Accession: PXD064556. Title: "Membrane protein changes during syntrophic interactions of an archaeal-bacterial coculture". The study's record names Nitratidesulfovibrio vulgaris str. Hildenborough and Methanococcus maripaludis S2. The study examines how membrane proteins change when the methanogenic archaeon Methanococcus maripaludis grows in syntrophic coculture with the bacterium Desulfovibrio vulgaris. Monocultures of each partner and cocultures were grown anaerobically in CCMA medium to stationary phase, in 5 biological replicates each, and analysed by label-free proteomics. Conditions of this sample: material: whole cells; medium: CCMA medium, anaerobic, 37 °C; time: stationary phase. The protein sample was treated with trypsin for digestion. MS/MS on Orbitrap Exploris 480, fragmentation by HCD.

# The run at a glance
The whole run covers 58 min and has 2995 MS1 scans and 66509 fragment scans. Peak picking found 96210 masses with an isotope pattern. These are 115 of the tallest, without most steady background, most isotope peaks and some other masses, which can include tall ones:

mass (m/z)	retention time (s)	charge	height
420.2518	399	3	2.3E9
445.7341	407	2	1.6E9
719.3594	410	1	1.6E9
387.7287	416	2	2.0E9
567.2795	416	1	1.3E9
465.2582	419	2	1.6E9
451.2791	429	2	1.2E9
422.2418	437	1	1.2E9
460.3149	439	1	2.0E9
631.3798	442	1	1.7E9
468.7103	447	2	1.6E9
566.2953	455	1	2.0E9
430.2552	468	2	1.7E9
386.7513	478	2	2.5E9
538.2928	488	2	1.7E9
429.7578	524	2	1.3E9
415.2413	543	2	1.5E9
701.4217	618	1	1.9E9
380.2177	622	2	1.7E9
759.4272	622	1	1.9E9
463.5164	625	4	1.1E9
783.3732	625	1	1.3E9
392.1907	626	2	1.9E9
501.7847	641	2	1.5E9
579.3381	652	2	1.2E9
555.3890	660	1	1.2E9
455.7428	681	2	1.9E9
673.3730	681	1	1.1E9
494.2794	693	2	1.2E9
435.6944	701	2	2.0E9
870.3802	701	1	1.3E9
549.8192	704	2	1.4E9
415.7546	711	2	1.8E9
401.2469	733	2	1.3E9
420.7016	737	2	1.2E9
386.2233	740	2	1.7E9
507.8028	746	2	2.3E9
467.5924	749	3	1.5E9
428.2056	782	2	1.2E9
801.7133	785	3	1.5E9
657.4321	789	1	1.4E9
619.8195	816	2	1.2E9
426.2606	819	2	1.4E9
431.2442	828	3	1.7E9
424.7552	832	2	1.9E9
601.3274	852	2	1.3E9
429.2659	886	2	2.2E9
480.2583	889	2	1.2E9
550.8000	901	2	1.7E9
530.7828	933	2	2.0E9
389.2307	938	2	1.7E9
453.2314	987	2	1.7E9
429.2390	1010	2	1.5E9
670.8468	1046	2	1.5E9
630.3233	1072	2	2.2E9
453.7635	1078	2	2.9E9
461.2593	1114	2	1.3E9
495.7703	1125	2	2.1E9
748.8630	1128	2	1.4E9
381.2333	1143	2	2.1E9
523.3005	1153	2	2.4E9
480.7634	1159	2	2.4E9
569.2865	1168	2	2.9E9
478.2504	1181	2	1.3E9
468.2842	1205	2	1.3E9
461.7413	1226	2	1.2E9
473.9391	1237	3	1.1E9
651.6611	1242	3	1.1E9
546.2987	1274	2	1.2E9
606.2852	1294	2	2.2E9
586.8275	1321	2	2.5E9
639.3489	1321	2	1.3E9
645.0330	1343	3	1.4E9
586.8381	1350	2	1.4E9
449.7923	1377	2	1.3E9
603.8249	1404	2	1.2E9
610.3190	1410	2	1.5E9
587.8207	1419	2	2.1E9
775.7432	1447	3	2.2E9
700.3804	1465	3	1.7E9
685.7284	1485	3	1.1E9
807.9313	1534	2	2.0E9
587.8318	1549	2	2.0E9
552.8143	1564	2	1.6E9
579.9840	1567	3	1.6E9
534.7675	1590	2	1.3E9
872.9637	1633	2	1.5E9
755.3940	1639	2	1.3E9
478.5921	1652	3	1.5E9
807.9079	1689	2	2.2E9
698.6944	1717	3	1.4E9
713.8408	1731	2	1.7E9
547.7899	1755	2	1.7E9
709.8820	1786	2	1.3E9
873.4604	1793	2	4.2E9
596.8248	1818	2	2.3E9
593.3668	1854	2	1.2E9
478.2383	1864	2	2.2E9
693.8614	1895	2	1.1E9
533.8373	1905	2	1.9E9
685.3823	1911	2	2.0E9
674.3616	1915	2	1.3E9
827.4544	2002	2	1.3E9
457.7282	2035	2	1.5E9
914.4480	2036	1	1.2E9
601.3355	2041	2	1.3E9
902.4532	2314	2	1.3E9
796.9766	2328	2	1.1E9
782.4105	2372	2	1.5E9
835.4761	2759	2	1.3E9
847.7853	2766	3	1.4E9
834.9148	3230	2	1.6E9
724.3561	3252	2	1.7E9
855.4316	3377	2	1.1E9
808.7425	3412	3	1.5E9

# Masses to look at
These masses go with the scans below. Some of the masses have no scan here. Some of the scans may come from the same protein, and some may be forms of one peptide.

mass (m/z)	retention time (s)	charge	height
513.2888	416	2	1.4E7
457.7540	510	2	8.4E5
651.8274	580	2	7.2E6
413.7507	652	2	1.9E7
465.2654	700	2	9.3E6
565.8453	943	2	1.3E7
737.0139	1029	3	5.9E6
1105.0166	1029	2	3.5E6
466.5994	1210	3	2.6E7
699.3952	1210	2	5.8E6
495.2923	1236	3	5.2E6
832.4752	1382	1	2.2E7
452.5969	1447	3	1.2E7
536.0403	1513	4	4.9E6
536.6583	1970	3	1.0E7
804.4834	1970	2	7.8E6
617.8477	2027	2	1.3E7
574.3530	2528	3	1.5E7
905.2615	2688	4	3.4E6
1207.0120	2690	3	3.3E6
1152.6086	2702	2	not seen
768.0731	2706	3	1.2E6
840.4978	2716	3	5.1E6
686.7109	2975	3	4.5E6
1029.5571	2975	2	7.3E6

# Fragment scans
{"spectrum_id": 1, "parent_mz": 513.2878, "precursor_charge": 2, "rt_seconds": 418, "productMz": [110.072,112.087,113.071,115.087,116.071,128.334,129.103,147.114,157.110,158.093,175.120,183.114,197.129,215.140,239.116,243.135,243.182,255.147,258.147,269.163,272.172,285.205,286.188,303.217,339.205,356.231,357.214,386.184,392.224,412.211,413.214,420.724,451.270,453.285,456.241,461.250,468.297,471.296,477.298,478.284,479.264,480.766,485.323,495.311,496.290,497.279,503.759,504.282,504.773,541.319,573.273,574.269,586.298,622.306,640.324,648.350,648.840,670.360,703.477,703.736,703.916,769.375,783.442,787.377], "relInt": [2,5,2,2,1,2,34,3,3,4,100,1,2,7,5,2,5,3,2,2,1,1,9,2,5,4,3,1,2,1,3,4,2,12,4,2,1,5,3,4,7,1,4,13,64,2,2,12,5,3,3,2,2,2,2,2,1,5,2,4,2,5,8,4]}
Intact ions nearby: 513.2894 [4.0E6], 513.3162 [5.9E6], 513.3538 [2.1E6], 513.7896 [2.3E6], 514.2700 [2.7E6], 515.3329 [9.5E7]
Proposed peptide: EIIEKHEK, highly likely, 90%
Assigned peaks:
110.072  imm(H)
129.103  y1-H2O
147.114  y1
215.140  a2
243.135  b2
258.147  y2-H2O
392.224  y6 2+
413.214  y3
504.282  precursor-H2O 2+
504.773  precursor-NH3 2+
541.319  y4
670.360  y5
783.442  y6

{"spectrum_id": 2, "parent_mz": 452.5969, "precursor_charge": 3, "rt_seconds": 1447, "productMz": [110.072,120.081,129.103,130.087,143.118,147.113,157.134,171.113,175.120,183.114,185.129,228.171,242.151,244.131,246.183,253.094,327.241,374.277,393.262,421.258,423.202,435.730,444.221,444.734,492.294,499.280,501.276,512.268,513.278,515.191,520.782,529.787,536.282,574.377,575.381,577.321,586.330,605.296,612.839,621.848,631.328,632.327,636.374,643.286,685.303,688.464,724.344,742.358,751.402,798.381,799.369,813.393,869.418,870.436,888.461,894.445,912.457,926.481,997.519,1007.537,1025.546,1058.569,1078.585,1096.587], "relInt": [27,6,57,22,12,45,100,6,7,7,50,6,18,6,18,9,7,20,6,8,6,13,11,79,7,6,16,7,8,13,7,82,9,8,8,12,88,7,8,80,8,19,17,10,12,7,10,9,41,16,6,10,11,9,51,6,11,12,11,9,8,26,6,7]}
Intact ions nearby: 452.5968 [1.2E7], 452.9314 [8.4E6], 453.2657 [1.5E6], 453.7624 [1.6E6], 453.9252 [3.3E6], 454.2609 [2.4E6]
Proposed peptide: LAIGIHDFDKVK, almost certain, 99%
Assigned peaks:
110.072  imm(H)
120.081  imm(F)
129.103  y1-H2O
130.087  y1-NH3
143.118  int IG-CO
147.113  y1
157.134  a2
171.113  int IG
185.129  b2
228.171  y2-H2O
242.151  int AIG
244.131  int DK
246.183  y2
253.094  int HD
374.277  y3
421.258  int IGIH
423.202  int GIHD
435.730  y7-H2O 2+
444.734  y7 2+
501.276  y8 2+
515.191  int HDFD
520.782  y9-H2O 2+
529.787  y9 2+
577.321  y10-H2O 2+
586.330  y10 2+
612.839  y11-H2O 2+
621.848  y11 2+
636.374  y5
751.402  y6
888.461  y7
1058.569  y9

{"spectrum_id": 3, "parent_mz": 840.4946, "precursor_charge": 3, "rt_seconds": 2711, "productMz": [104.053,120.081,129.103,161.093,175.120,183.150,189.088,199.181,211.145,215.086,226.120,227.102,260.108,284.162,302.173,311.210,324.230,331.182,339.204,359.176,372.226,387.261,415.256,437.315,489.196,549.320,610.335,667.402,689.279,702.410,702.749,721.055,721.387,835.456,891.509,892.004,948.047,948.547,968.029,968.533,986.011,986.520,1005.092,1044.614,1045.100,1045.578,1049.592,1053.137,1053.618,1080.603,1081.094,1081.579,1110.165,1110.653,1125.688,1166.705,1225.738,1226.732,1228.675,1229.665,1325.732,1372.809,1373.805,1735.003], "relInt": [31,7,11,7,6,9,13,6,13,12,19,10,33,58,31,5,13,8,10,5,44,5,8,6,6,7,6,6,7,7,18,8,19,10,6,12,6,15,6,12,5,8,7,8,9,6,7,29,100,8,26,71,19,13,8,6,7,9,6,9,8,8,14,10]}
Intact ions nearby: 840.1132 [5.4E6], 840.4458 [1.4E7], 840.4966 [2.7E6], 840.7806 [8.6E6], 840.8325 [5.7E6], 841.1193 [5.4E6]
Proposed peptide: TSILPLLLETLYINKHNALPQK, highly likely, 90%
Assigned peaks:
129.103  y1-H2O
161.093  a2
189.088  b2
284.162  b3-H2O
302.173  b3
324.230  int ILP
339.204  int LPQ
372.226  y3
387.261  a4
415.256  b4
437.315  int ILPL
667.402  int PLLLET
891.509  y15 2+
892.004  y15 2+ isotope
948.047  y16 2+
1049.592  y9
1325.732  y11
Probable co-eluting peptide: GAMVPEFDEAVFTGEVGKVLGPIR (3+), giving y1 175.120, b3 260.108, b4 359.176, y12 1225.738, y13 1372.809

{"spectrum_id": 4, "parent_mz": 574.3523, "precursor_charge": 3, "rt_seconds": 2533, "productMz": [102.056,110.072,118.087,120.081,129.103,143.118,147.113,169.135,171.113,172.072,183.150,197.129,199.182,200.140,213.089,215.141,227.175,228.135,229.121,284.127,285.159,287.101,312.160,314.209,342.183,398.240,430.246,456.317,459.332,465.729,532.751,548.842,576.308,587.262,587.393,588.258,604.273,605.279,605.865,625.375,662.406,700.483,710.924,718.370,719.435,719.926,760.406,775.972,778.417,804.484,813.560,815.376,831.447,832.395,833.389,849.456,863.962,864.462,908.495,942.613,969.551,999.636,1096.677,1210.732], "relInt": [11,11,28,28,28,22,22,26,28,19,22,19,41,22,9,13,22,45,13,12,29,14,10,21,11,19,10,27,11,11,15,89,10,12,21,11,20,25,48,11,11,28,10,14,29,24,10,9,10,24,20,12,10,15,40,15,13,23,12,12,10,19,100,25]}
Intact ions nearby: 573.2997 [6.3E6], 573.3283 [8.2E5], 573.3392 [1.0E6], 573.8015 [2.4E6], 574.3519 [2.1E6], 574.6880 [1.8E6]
Proposed peptide: LGLNLNPGEIIQALKK, about even, 50%; or LGLNLNPGEIIQAIKK, about even, 50%
Mass alone cannot separate the I and L versions.
Assigned peaks, taking the likeliest candidate:
102.056  imm(E)
129.103  y1-H2O
143.118  a2
147.113  y1
171.113  b2
199.182  int II-CO
200.140  int LN-CO
227.175  int II
228.135  int LN
284.127  int PGE
285.159  int GLN
398.240  b4
459.332  y4
548.842  y10 2+
587.393  y5
605.865  y11 2+
625.375  b6
662.406  y12 2+
700.483  y6
710.924  y13-NH3 2+
719.435  y13 2+
775.972  y14 2+
804.484  y15 2+
813.560  y7
908.495  b9
942.613  y8
999.636  y9
1096.677  y10
1210.732  y11
Probable co-eluting peptide: NGDFGLIDPVV (2+), giving y1 118.087, b2 172.072, b3 287.101, y3 314.209, b6 604.273, b8 832.395

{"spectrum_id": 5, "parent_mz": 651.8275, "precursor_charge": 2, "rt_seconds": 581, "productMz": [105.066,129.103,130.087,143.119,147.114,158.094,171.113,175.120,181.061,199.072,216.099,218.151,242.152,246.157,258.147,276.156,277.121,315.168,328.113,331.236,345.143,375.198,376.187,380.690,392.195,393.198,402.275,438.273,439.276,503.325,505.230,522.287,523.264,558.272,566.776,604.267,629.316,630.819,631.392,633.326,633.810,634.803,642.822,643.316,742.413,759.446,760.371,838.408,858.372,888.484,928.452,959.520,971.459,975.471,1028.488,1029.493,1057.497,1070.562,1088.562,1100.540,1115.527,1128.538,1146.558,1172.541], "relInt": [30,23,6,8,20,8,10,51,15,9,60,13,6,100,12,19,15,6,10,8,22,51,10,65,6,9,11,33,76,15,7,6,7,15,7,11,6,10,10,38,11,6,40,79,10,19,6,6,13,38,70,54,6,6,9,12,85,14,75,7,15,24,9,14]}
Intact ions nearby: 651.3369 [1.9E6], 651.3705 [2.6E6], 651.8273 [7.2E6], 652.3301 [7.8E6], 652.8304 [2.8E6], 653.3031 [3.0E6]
Proposed peptide: LGSGLDRNDEAR, almost certain, 99%
Assigned peaks:
143.119  a2
158.094  y1-NH3
171.113  b2
175.120  y1
246.157  y2
258.147  b3
315.168  b4
375.198  y3
380.690  y6 2+
523.264  y9 2+
566.776  y10 2+
604.267  y5
642.822  precursor-H2O 2+
643.316  precursor-NH3 2+
760.371  y6
858.372  y7-NH3
928.452  b9
971.459  y8-NH3
1028.488  y9-NH3
1057.497  b10
1100.540  a11
1115.527  y10-NH3
1128.538  b11
1172.541  y11-NH3

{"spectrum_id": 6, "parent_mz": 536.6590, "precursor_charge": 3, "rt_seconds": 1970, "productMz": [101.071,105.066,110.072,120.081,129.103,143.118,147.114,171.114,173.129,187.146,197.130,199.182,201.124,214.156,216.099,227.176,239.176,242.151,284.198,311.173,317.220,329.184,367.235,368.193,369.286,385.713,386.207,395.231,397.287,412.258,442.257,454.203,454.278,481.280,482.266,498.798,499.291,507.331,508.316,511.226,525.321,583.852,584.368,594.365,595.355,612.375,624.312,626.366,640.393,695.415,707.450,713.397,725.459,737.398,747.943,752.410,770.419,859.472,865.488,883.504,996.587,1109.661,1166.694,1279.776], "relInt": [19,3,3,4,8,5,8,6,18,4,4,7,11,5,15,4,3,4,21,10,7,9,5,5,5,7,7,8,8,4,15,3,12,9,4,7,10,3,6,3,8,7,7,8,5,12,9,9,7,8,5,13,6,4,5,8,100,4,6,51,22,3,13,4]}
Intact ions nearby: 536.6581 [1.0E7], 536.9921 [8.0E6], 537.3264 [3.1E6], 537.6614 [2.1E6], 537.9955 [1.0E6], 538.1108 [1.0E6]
Proposed peptide: LSQLGLLLGSTAHGIK, almost certain, 99%
Assigned peaks:
101.071  imm(Q)
110.072  imm(H)
129.103  y1-H2O
143.118  int LG-CO
147.114  y1
171.114  int LG
173.129  a2
199.182  int LL-CO
201.124  b2
214.156  int QL-CO
216.099  int SQ
227.176  int LL
242.151  int QL
284.198  int LGL
311.173  b3-H2O
317.220  y3
329.184  b3
385.713  y8 2+
386.207  int SQLG
412.258  int QLGL
442.257  y9 2+
454.278  y4
481.280  b5-H2O
482.266  b5-NH3
498.798  y10 2+
499.291  b5
525.321  y5
583.852  y12 2+
594.365  b6-H2O
612.375  b6
626.366  y6
640.393  y13 2+
695.415  y14-H2O 2+
707.450  b7-H2O
713.397  y7
725.459  b7
747.943  y15 2+
752.410  y8-H2O
770.419  y8
865.488  y9-H2O
883.504  y9
996.587  y10
1166.694  y12
1279.776  y13

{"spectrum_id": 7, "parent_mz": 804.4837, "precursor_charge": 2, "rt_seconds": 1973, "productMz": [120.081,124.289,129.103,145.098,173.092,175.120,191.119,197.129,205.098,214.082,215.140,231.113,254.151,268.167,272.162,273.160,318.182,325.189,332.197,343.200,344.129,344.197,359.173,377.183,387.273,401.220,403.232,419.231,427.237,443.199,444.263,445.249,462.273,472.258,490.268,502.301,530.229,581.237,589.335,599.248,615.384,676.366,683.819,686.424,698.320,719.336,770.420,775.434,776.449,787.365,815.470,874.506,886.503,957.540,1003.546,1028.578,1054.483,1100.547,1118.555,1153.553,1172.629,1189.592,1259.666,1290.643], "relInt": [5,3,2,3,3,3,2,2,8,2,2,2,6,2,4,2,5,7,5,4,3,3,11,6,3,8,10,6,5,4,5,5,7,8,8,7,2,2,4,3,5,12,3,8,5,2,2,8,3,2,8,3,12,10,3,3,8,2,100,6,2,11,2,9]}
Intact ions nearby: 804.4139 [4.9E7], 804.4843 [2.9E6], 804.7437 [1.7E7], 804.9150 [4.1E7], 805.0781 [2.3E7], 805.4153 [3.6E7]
Proposed peptide: LSQLGLLLGSTAHGIK, about even, 60%
Assigned peaks:
129.103  y1-H2O
770.420  y8
Probable co-eluting peptide: SGTATALHEDAVSGSAAAEALDLVR (3+), giving y1 175.120, y3 387.273, y4 502.301, y5 615.384, y6 686.424, y8 886.503, y9 957.540, y10 1028.578, b11 1054.483, b12 1153.553, y12 1172.629, y13 1259.666

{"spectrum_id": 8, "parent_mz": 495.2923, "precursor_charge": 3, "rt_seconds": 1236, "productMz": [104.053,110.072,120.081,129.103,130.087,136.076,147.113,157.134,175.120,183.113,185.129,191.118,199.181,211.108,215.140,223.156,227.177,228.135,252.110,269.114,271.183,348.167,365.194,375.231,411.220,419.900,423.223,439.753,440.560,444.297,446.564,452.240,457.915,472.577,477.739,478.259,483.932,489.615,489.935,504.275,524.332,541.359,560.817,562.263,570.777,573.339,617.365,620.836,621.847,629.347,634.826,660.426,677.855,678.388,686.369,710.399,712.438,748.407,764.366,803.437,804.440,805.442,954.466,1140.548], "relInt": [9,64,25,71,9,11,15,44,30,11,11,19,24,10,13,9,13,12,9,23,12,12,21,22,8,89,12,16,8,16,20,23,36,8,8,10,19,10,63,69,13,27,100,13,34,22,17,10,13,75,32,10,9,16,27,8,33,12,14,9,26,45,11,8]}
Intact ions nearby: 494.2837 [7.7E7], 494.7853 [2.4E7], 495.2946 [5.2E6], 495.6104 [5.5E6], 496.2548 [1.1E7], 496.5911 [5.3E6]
Proposed peptide: KLAIGIHDFDKVK, more likely than not, 70%
Assigned peaks:
110.072  imm(H)
120.081  imm(F)
129.103  y1-H2O
130.087  y1-NH3
147.113  y1
489.615  precursor-NH3 3+
621.847  y11 2+
678.388  y12 2+
Probable co-eluting peptide: AFKWDEHEVVAR (3+), giving y1 175.120, y5 573.339, y6 710.399, y8 954.466, y9 1140.548

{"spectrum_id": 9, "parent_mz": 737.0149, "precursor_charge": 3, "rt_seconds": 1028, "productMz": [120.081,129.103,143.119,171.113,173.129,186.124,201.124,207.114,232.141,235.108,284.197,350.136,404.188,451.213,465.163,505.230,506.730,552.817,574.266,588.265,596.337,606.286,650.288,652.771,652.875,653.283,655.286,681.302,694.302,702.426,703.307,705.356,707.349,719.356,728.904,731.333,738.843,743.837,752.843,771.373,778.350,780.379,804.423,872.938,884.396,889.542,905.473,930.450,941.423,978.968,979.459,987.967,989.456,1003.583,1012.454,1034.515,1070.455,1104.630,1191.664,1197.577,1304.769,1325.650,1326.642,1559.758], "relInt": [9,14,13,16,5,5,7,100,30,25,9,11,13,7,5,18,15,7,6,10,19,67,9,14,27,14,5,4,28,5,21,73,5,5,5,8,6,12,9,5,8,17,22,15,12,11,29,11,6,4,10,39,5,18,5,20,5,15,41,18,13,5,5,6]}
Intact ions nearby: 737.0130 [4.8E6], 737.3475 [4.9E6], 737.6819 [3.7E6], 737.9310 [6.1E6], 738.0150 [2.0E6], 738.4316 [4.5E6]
Proposed peptide: SFDDGKPHQYETVVTTGDGR, almost certain, 99%
Assigned peaks:
120.081  imm(F)
173.129  int TV-CO
186.124  int GK
201.124  int TV
207.114  a2
232.141  y2
235.108  b2
350.136  b3
404.188  y4
465.163  b4
506.730  b9 2+
588.265  b10 2+
606.286  y6
650.288  b6
655.286  int PHQYE
694.302  b12-H2O 2+
703.307  b12 2+
705.356  y7
731.333  precursor-NH3 3+
743.837  b13-H2O 2+
752.843  b13 2+
771.373  y14-H2O 2+
780.379  y14 2+
804.423  y8
872.938  y16 2+
884.396  b8
905.473  y9
930.450  y17 2+
978.968  y18-H2O 2+
979.459  y18-NH3 2+
987.967  y18 2+
989.456  b18 2+
1012.454  b9
1034.515  y10
1197.577  y11
1325.650  y12
1326.642  y12 isotope
1559.758  y14
Probable co-eluting peptide: AVISTNGTLITKEK (2+), giving b2 171.113, b3 284.197, y8 889.542, y9 1003.583, y10 1104.630, y11 1191.664

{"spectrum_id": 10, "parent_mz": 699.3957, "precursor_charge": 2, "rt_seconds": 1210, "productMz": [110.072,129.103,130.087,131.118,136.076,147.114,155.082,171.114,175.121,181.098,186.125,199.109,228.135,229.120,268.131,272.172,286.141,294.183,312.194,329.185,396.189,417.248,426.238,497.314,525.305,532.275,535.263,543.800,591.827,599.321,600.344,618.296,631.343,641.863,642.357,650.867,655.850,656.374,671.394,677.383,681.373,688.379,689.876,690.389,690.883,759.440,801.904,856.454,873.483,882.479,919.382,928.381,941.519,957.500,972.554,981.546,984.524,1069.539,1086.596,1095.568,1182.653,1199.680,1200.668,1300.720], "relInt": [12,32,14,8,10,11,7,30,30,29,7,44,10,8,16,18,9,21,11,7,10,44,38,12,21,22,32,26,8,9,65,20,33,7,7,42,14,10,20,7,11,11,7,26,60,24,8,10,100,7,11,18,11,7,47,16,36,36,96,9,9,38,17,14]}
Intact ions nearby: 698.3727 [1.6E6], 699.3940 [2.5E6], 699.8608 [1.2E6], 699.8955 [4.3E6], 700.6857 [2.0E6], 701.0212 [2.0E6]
Proposed peptide: PTINVNKVDLER, almost certain, 99%
Assigned peaks:
171.114  a2
175.121  y1
181.098  b2-H2O
199.109  b2
228.135  int IN
229.120  int DL
294.183  b3-H2O
312.194  b3
329.185  int TIN
417.248  y3
426.238  b4
497.314  a5
525.305  b5
532.275  y4
543.800  y9 2+
591.827  y10-NH3 2+
600.344  y10 2+
631.343  y5
641.863  y11-H2O 2+
642.357  y11-NH3 2+
650.867  y11 2+
690.389  precursor-H2O 2+
690.883  precursor-NH3 2+
759.440  y6
856.454  y7-NH3
873.483  y7
972.554  y8
981.546  b9
1086.596  y9
1182.653  y10-NH3
1199.680  y10
1300.720  y11

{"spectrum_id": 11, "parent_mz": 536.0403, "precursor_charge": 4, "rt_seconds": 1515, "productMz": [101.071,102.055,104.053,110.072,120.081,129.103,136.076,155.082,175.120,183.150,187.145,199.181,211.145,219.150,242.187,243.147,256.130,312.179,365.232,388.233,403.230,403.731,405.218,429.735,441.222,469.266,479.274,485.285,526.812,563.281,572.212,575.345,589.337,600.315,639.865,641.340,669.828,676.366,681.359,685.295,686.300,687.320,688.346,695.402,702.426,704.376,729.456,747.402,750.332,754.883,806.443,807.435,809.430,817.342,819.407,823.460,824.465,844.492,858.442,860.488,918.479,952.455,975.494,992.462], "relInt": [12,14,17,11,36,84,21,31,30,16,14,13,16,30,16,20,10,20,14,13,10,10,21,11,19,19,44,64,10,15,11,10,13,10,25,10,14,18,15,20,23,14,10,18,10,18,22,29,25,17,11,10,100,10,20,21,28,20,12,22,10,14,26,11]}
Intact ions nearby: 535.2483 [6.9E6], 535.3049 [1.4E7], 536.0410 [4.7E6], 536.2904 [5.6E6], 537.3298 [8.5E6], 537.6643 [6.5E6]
Proposed peptide: VDEKDYIEVLKPASIEHR, almost certain, 99%
Assigned peaks:
102.055  imm(E)
110.072  imm(H)
136.076  imm(Y)
175.120  y1
256.130  int PAS
312.179  y2
405.218  y7 2+
441.222  y3
469.266  y8 2+
575.345  y10 2+
639.865  y11 2+
641.340  y5
681.359  y17 3+
750.332  b6
809.430  y7
975.494  b17-NH3 2+
992.462  b8
Probable co-eluting peptide: DGHFDLMTSDPAAAR (3+), giving y4 388.233, y5 485.285, b5 572.212, y6 600.315, b6 685.295

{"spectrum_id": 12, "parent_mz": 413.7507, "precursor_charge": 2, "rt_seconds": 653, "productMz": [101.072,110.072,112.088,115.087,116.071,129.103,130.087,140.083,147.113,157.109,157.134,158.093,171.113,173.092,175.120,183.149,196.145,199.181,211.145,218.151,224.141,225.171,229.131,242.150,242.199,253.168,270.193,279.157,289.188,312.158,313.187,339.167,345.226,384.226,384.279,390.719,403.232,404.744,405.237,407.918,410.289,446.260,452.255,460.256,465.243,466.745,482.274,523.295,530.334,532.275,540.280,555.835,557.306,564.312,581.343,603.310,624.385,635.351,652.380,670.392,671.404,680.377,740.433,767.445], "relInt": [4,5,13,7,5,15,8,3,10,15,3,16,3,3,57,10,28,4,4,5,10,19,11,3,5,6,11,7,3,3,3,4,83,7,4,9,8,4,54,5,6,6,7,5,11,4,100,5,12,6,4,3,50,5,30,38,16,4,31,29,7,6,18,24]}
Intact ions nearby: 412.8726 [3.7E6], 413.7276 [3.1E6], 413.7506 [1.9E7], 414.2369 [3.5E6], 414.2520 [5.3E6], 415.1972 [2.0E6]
Proposed peptide: RLPDVAR, almost certain, 99%
Assigned peaks:
112.088  imm(R-NH3)
157.109  y1-H2O
158.093  y1-NH3
171.113  int VA
175.120  y1
183.149  int LP-CO
211.145  int LP
229.131  y2-NH3
242.199  a2
253.168  b2-NH3
270.193  b2
279.157  y5 2+
312.158  int PDV
345.226  y3
404.744  precursor-H2O 2+
405.237  precursor-NH3 2+
460.256  y4
465.243  b4-NH3
482.274  b4
540.280  y5-NH3
557.306  y5
564.312  b5-NH3
581.343  b5
624.385  a6
635.351  b6-NH3
652.380  b6
670.392  y6

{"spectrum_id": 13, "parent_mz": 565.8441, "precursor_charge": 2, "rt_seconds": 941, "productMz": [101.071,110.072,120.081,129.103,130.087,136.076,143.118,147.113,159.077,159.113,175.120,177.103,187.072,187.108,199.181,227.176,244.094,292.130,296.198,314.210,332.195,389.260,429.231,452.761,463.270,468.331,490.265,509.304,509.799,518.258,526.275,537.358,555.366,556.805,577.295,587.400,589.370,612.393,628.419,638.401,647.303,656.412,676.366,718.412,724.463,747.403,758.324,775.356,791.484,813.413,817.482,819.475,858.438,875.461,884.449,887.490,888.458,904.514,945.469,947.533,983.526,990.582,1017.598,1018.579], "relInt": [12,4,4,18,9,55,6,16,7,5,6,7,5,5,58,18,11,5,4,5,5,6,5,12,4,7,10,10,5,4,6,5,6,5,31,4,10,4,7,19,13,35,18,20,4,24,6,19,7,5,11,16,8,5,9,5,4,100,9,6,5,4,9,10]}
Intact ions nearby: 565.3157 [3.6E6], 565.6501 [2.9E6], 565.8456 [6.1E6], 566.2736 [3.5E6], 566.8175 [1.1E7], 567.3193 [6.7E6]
Proposed peptide: IISVESINKK, almost certain, 99%
Assigned peaks:
129.103  y1-H2O
130.087  y1-NH3
147.113  y1
199.181  a2
227.176  b2
296.198  b3-H2O
314.210  b3
452.761  y8 2+
509.304  y9 2+
589.370  y5
718.412  y6
817.482  y7
887.490  y8-NH3
904.514  y8
1017.598  y9
Probable co-eluting peptide: RVIVSTYQAVSGTGQK (3+), giving y3 332.195, b4 468.331, y5 490.265, b5 555.366, y6 577.295, b6 656.412, y7 676.366, y8 747.403, b7 819.475, y9 875.461, b8 947.533, b9 1018.579

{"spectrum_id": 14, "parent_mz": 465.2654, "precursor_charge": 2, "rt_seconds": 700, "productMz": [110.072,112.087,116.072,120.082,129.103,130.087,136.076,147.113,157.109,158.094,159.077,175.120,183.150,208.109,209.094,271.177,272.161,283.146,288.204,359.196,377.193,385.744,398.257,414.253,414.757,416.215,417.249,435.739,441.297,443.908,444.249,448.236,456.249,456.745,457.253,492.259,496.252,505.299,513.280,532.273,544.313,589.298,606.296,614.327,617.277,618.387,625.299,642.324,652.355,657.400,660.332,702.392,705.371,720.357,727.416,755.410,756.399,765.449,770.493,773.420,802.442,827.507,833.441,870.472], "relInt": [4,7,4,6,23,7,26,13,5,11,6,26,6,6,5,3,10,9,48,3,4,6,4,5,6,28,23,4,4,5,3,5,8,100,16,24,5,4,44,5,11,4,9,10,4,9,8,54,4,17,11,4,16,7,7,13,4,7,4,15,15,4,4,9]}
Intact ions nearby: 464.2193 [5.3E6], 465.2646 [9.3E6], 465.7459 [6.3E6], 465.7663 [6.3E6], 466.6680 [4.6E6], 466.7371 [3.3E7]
Proposed peptide: RLQDELR, almost certain, 99%
Assigned peaks:
112.087  imm(R-NH3)
157.109  y1-H2O
158.094  y1-NH3
175.120  y1
271.177  y2-NH3
288.204  y2
398.257  b3
417.249  y3
456.745  precursor-NH3 2+
496.252  b4-NH3
513.280  b4
532.273  y4
614.327  a5
625.299  b5-NH3
642.324  b5
660.332  y5
727.416  a6
755.410  b6
756.399  y6-NH3
773.420  y6

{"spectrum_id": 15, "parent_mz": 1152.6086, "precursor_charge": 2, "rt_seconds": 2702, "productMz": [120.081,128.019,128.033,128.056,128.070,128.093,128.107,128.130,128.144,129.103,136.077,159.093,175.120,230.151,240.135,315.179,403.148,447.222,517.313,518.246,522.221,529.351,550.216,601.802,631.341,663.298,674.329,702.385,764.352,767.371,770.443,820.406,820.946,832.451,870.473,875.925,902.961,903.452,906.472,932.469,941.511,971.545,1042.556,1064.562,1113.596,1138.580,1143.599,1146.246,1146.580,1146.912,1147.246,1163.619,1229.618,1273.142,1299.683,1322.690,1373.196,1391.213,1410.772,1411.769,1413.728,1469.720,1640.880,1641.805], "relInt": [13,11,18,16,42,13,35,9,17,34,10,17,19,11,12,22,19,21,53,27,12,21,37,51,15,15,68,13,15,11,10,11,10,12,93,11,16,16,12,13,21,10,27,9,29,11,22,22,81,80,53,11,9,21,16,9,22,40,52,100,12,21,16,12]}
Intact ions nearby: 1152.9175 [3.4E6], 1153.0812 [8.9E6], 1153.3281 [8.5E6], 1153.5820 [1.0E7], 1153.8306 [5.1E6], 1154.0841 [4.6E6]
Proposed peptide: DATDFITKPINDDVLDIALGR at M+2, about even, 50%; or DATDFITKPIN(+0.98)DDVLDIALGR at M+1, less likely, 30%
The 1 Da shift has two readings: isotope or deamidation.
Assigned peaks, taking the likeliest candidate:
120.081  imm(F)
175.120  y1
403.148  b4
522.221  a5
529.351  y5
550.216  b5
663.298  b6
764.352  b7
941.511  y17-H2O 2+
971.545  y9
1064.562  b20 2+
1410.772  y13
1411.769  y13 isotope
1641.805  b15-NH3

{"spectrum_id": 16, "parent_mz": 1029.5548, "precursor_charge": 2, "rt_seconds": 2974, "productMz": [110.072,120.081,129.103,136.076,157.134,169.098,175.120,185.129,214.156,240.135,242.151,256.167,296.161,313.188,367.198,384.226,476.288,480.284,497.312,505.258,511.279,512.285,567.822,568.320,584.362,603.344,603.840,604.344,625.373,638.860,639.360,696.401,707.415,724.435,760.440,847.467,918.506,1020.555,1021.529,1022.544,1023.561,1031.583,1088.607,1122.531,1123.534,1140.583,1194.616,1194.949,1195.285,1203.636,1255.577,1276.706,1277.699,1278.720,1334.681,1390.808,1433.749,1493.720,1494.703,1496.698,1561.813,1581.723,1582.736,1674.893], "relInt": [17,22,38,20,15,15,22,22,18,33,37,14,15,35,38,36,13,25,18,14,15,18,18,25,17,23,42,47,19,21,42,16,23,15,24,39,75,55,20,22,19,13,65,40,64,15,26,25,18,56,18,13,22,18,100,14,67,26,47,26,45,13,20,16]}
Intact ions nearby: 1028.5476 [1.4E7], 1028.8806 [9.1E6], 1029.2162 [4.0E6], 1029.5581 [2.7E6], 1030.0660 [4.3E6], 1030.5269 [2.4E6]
Proposed peptide: QLAALQVMDGIASGVQTLSR, almost certain, 99%
Assigned peaks:
157.134  int LA-CO
175.120  y1
185.129  int LA
214.156  a2
242.151  b2
256.167  int LAA
296.161  b3-NH3
313.188  b3
367.198  b4-NH3
384.226  b4
476.288  y4
480.284  b5-NH3
497.312  b5
604.344  y5
625.373  b6
707.415  b7-NH3
724.435  b7
760.440  y7
847.467  y8
918.506  y9
1020.555  precursor-H2O 2+
1031.583  y10
1088.607  y11
1194.616  b12-NH3
1203.636  y12
1334.681  y13
1433.749  y14
1561.813  y15
1674.893  y16

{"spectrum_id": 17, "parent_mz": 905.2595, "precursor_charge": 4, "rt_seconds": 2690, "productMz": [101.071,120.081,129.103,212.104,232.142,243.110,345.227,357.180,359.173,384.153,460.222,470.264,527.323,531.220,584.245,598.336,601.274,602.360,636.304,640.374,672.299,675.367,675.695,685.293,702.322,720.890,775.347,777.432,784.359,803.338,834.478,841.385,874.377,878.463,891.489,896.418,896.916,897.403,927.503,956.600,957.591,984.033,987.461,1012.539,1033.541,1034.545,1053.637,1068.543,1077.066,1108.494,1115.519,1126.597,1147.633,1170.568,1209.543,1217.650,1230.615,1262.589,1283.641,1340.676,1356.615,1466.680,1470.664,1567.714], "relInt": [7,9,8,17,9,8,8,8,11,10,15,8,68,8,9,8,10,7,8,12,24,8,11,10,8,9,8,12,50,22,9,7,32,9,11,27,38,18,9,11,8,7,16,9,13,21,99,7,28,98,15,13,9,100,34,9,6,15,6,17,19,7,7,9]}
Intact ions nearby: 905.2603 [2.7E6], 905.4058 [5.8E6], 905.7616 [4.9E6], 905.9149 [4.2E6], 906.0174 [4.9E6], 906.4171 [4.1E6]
Proposed peptide: YAHLIQNDKFPIILDANGEVLSLPPIINGTLTK, highly likely, 90%
Assigned peaks:
101.071  imm(Q)
120.081  imm(F)
129.103  y1-H2O
243.110  int ANG
527.323  y10 2+
598.336  b5
675.367  b18 3+
675.695  b18 3+ isotope
720.890  b12 2+
777.432  b13 2+
891.489  b15 2+
984.033  b17 2+
1012.539  b18 2+
1053.637  y10
1068.543  b19-NH3 2+
1077.066  b19 2+
1126.597  b20 2+
1217.650  b22-H2O 2+

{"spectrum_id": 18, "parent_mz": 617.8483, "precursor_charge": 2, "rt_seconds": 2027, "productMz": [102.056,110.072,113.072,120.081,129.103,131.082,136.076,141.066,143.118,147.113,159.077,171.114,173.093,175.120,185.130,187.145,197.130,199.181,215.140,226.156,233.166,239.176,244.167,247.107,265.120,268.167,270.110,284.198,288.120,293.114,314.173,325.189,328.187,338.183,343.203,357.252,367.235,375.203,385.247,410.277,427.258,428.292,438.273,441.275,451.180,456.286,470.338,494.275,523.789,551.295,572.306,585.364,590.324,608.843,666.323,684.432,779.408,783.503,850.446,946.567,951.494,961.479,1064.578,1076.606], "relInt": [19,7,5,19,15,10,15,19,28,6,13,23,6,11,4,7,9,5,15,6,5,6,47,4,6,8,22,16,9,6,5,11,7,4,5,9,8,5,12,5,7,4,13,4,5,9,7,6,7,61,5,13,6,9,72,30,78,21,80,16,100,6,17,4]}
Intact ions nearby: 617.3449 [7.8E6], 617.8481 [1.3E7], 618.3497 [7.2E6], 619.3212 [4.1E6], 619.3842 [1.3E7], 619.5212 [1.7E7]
Proposed peptide: GLLTALDGGVYR, almost certain, 99%
Assigned peaks:
136.076  imm(Y)
143.118  a2
171.114  b2
173.093  int TA
175.120  y1
185.130  int AL
187.145  int LT-CO
197.130  int LT-H2O
215.140  int LT
284.198  b3
338.183  y2
367.235  b4-H2O
385.247  b4
428.292  a5
438.273  b5-H2O
456.286  b5
494.275  y4
523.789  y10-H2O 2+
551.295  y5
608.843  precursor-H2O 2+
666.323  y6
779.408  y7
850.446  y8
951.494  y9
1064.578  y10
Probable co-eluting peptide: GTEYVVDLLPK (2+), giving y1 147.113, b2 159.077, y2 244.167, b3 288.120, y3 357.252, y4 470.338, y5 585.364, y6 684.432, y7 783.503, y8 946.567

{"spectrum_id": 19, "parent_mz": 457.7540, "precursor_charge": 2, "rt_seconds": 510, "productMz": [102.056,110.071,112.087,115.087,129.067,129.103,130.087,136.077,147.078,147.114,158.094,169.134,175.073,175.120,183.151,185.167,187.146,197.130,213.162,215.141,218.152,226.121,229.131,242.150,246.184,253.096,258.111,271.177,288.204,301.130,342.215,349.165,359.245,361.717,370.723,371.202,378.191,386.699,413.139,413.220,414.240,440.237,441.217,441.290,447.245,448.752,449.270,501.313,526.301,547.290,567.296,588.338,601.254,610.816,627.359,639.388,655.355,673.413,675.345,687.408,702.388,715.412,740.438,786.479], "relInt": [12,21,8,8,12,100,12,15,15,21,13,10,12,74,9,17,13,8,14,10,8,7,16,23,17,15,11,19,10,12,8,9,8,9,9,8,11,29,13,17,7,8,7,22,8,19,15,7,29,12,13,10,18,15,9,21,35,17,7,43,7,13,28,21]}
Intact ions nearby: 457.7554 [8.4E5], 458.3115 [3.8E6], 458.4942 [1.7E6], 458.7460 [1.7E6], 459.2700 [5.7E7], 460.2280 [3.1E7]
Proposed peptide: SSTILHEK, almost certain, 99%
Assigned peaks:
102.056  imm(E)
110.071  imm(H)
129.103  y1-H2O
130.087  y1-NH3
147.078  a2
147.114  y1
175.073  b2
258.111  b3-H2O
361.717  y6-H2O 2+
370.723  y6 2+
371.202  b4-H2O
413.220  y3
414.240  y7 2+
448.752  precursor-H2O 2+
526.301  y4
639.388  y5
740.438  y6

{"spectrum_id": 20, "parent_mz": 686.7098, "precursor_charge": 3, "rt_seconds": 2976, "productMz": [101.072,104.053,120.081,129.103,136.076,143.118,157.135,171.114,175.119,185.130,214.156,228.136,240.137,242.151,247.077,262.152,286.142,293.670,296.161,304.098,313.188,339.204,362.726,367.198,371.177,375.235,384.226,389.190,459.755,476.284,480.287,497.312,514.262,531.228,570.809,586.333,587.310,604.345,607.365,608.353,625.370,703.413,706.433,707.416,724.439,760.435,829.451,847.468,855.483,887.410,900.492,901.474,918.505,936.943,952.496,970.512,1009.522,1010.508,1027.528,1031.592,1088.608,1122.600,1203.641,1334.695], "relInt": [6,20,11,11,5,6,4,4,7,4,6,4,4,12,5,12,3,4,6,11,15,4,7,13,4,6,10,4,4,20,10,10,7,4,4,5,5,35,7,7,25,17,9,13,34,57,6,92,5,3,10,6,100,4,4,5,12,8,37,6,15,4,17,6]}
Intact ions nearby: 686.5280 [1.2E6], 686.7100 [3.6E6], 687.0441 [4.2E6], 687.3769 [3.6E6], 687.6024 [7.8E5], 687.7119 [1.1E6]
The same neutral mass as scan 16, at another charge and at about the same time. Recurring here: that scan's y4, y5, y7, y8, y9, y10, y11 and y12.
Proposed peptide: QLAALQVMDGIASGVQTLSR, almost certain, 99%
Assigned peaks:
101.072  a1
104.053  imm(M)
143.118  int GI-CO
157.135  int LA-CO
171.114  int GI
175.119  y1
185.130  int LA
214.156  a2
228.136  int QV
242.151  b2
247.077  int MD
262.152  y2
286.142  int DGI
293.670  y5-H2O 2+
296.161  b3-NH3
304.098  int MDG
313.188  b3
367.198  b4-NH3
375.235  y3
384.226  b4
459.755  y9 2+
476.284  y4
480.287  b5-NH3
497.312  b5
586.333  y5-H2O
604.345  y5
607.365  b6-H2O
625.370  b6
703.413  y6
706.433  b7-H2O
707.416  b7-NH3
724.439  b7
760.435  y7
829.451  y8-H2O
847.468  y8
855.483  b8
900.492  y9-H2O
901.474  y9-NH3
918.505  y9
952.496  b9-H2O
970.512  b9
1009.522  b10-H2O
1010.508  b10-NH3
1027.528  b10
1031.592  y10
1088.608  y11
1122.600  b11-H2O
1203.641  y12

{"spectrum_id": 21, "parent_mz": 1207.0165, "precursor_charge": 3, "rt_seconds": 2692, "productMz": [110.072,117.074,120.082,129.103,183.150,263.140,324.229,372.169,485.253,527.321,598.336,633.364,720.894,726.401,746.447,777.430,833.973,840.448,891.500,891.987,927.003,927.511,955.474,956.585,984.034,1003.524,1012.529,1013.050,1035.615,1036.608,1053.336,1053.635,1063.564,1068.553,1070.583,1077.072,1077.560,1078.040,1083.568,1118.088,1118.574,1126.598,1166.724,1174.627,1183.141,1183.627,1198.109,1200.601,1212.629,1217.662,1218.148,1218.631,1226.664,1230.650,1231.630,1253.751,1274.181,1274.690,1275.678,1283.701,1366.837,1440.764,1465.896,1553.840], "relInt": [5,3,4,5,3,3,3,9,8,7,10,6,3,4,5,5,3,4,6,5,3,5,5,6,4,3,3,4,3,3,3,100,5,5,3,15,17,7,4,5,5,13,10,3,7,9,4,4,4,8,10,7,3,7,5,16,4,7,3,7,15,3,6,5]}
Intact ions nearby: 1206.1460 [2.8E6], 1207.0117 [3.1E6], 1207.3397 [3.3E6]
Proposed peptide: YAHLIQNDKFPIILDANGEVLSLPPIINGTLTK at M+1, almost certain, 99%
Assigned peaks:
110.072  imm(H)
120.082  imm(F)
129.103  y1-H2O
324.229  int PII
372.169  b3
485.253  b4
527.321  y10 2+
598.336  b5
633.364  y6
720.894  b12 2+
726.401  b6
746.447  y7
777.430  b13 2+
833.973  b14 2+
840.448  b7
891.500  b15 2+
927.003  b16 2+
927.511  b16 2+ isotope
955.474  b8
956.585  y9
984.034  b17 2+
1003.524  b18-H2O 2+
1012.529  b18 2+
1035.615  y10-H2O
1036.608  y10-NH3
1053.635  y10
1068.553  b19-NH3 2+
1077.072  b19 2+
1083.568  b9
1118.088  b20-NH3 2+
1126.598  b20 2+
1166.724  y11
1174.627  b21-NH3 2+
1183.141  b21 2+
1212.629  b10-H2O
1217.662  b22-H2O 2+
1218.148  b22-NH3 2+
1226.664  b22 2+
1230.650  b10
1253.751  y12
1274.181  b23-H2O 2+
1274.690  b23-NH3 2+
1366.837  y13
1440.764  b12
1465.896  y14
1553.840  b13

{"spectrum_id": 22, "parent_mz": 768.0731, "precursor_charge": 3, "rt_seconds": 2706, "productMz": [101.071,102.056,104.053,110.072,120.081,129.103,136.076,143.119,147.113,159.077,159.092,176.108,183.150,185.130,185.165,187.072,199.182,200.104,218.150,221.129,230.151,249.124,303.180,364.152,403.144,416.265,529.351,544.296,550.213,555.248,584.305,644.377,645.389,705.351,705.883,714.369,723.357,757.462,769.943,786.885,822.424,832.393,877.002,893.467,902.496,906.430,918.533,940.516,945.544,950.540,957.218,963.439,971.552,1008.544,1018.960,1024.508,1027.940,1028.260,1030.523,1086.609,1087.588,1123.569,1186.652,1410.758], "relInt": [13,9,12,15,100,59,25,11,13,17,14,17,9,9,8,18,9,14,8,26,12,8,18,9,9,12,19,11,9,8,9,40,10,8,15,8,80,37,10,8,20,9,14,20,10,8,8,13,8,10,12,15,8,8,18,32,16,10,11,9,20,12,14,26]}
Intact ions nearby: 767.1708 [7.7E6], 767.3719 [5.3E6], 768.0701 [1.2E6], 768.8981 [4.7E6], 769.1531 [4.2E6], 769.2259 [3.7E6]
Proposed peptide: DATDFITKPINDDVLDIALGR, almost certain, 98%
Assigned peaks:
120.081  imm(F)
159.077  a2
187.072  b2
364.152  int TDF
403.144  b4
416.265  y4
529.351  y5
550.213  b5
555.248  int PINDD
644.377  y6
705.883  y13 2+
757.462  y7
769.943  y14 2+
877.002  y16 2+
950.540  y17 2+
971.552  y9
1410.758  y13
Probable co-eluting peptide: KMPIWVANFVLAEYGTGAVMAVPAHDQR (4+), giving y2 303.180, y6 723.357, y7 822.424, y8 893.467, b8 940.516, y9 1024.508, b9 1087.588, y10 1123.569, b10 1186.652

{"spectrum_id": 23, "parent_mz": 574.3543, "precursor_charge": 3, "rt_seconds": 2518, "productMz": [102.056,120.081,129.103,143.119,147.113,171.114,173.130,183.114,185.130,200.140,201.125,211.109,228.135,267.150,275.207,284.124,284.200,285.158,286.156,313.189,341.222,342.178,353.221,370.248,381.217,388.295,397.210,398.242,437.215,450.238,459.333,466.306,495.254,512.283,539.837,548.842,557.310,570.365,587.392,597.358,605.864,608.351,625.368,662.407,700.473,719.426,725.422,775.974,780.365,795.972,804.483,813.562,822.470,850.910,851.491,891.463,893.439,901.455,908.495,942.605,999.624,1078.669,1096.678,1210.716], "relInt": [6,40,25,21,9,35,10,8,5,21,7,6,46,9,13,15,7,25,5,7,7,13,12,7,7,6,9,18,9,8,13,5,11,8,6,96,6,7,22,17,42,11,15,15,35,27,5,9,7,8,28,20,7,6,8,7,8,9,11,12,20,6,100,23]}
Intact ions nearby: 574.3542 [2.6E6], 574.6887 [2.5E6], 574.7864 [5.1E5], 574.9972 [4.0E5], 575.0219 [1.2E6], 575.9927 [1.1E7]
Proposed peptide: LGLNLNPGEIIQALKK, about even, 50%; or LGLNLNPGEIIQAIKK, about even, 50%
Mass alone cannot separate the I and L versions.
Assigned peaks, taking the likeliest candidate:
102.056  imm(E)
129.103  y1-H2O
143.119  a2
147.113  y1
171.114  b2
185.130  int AL
200.140  int LN-CO
228.135  int LN
275.207  y2
284.124  int PGE
284.200  b3
285.158  int GLN
313.189  int IQA
341.222  int LNL
342.178  int NLN
370.248  a4
381.217  b4-NH3
388.295  y3
397.210  int PGEI
398.242  b4
459.333  y4
539.837  y10-H2O 2+
548.842  y10 2+
570.365  y5-NH3
587.392  y5
597.358  y11-NH3 2+
605.864  y11 2+
608.351  b6-NH3
625.368  b6
662.407  y12 2+
700.473  y6
719.426  y13 2+
775.974  y14 2+
795.972  y15-NH3 2+
804.483  y15 2+
813.562  y7
891.463  b9-NH3
908.495  b9
942.605  y8
999.624  y9
1078.669  y10-H2O
1096.678  y10
1210.716  y11

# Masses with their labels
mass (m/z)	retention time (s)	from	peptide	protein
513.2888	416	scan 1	EIIEKHEK	pheT
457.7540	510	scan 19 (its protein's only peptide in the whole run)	SSTILHEK	Uncharacterized protein (Q72A20) (rests on one peptide)
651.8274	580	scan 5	LGSGLDRNDEAR	histidine kinase (Q72FF6)
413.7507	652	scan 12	RLPDVAR	histidine kinase (Q72FF6)
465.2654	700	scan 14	RLQDELR	histidine kinase (Q72FF6)
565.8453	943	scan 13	IISVESINKK	pheT
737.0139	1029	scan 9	SFDDGKPHQYETVVTTGDGR	histidine kinase (Q72FF6)
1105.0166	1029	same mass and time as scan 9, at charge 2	SFDDGKPHQYETVVTTGDGR	histidine kinase (Q72FF6)
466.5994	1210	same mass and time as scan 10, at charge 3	PTINVNKVDLER	pheT
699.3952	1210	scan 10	PTINVNKVDLER	pheT
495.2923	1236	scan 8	KLAIGIHDFDKVK (uncertain)	pheT, if the peptide is right
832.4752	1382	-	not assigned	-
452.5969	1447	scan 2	LAIGIHDFDKVK	pheT
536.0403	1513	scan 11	VDEKDYIEVLKPASIEHR	pheT
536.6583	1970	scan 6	LSQLGLLLGSTAHGIK	histidine kinase (Q72FF6)
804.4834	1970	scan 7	LSQLGLLLGSTAHGIK (uncertain)	histidine kinase (Q72FF6), if the peptide is right
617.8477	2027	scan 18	GLLTALDGGVYR	histidine kinase (Q72FF6)
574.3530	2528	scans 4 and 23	LGLNLNPGEIIQALKK (I or L uncertain)	pheT
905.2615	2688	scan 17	YAHLIQNDKFPIILDANGEVLSLPPIINGTLTK	pheT
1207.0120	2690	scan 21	YAHLIQNDKFPIILDANGEVLSLPPIINGTLTK at M+1	pheT
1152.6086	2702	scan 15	DATDFITKPINDDVLDIALGR at M+2 (uncertain)	histidine kinase (Q72FF6), if the peptide is right
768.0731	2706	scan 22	DATDFITKPINDDVLDIALGR	histidine kinase (Q72FF6)
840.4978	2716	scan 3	TSILPLLLETLYINKHNALPQK	pheT
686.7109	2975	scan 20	QLAALQVMDGIASGVQTLSR	histidine kinase (Q72FF6)
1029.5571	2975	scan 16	QLAALQVMDGIASGVQTLSR	histidine kinase (Q72FF6)

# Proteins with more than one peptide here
- Scans 1, 2, 3, 4, 10, 11, 13, 17, 21 and 23: 8 peptides of Phenylalanine--tRNA ligase beta subunit (pheT, Q6LXU2, Methanococcus maripaludis). These scans cover residues 2-13, 142-153, 182-189, 193-225, 282-307, 403-420 and 424-445 of its 554 residues. Scan 8 may belong here too.
- Scans 5, 6, 9, 12, 14, 16, 18, 20 and 22: 8 peptides of histidine kinase (DVU_0258, Q72FF6, Nitratidesulfovibrio vulgaris). These scans cover residues 96-116, 151-170, 284-290, 354-373, 411-450 and 634-640 of its 657 residues. Scans 7 and 15 may belong here too.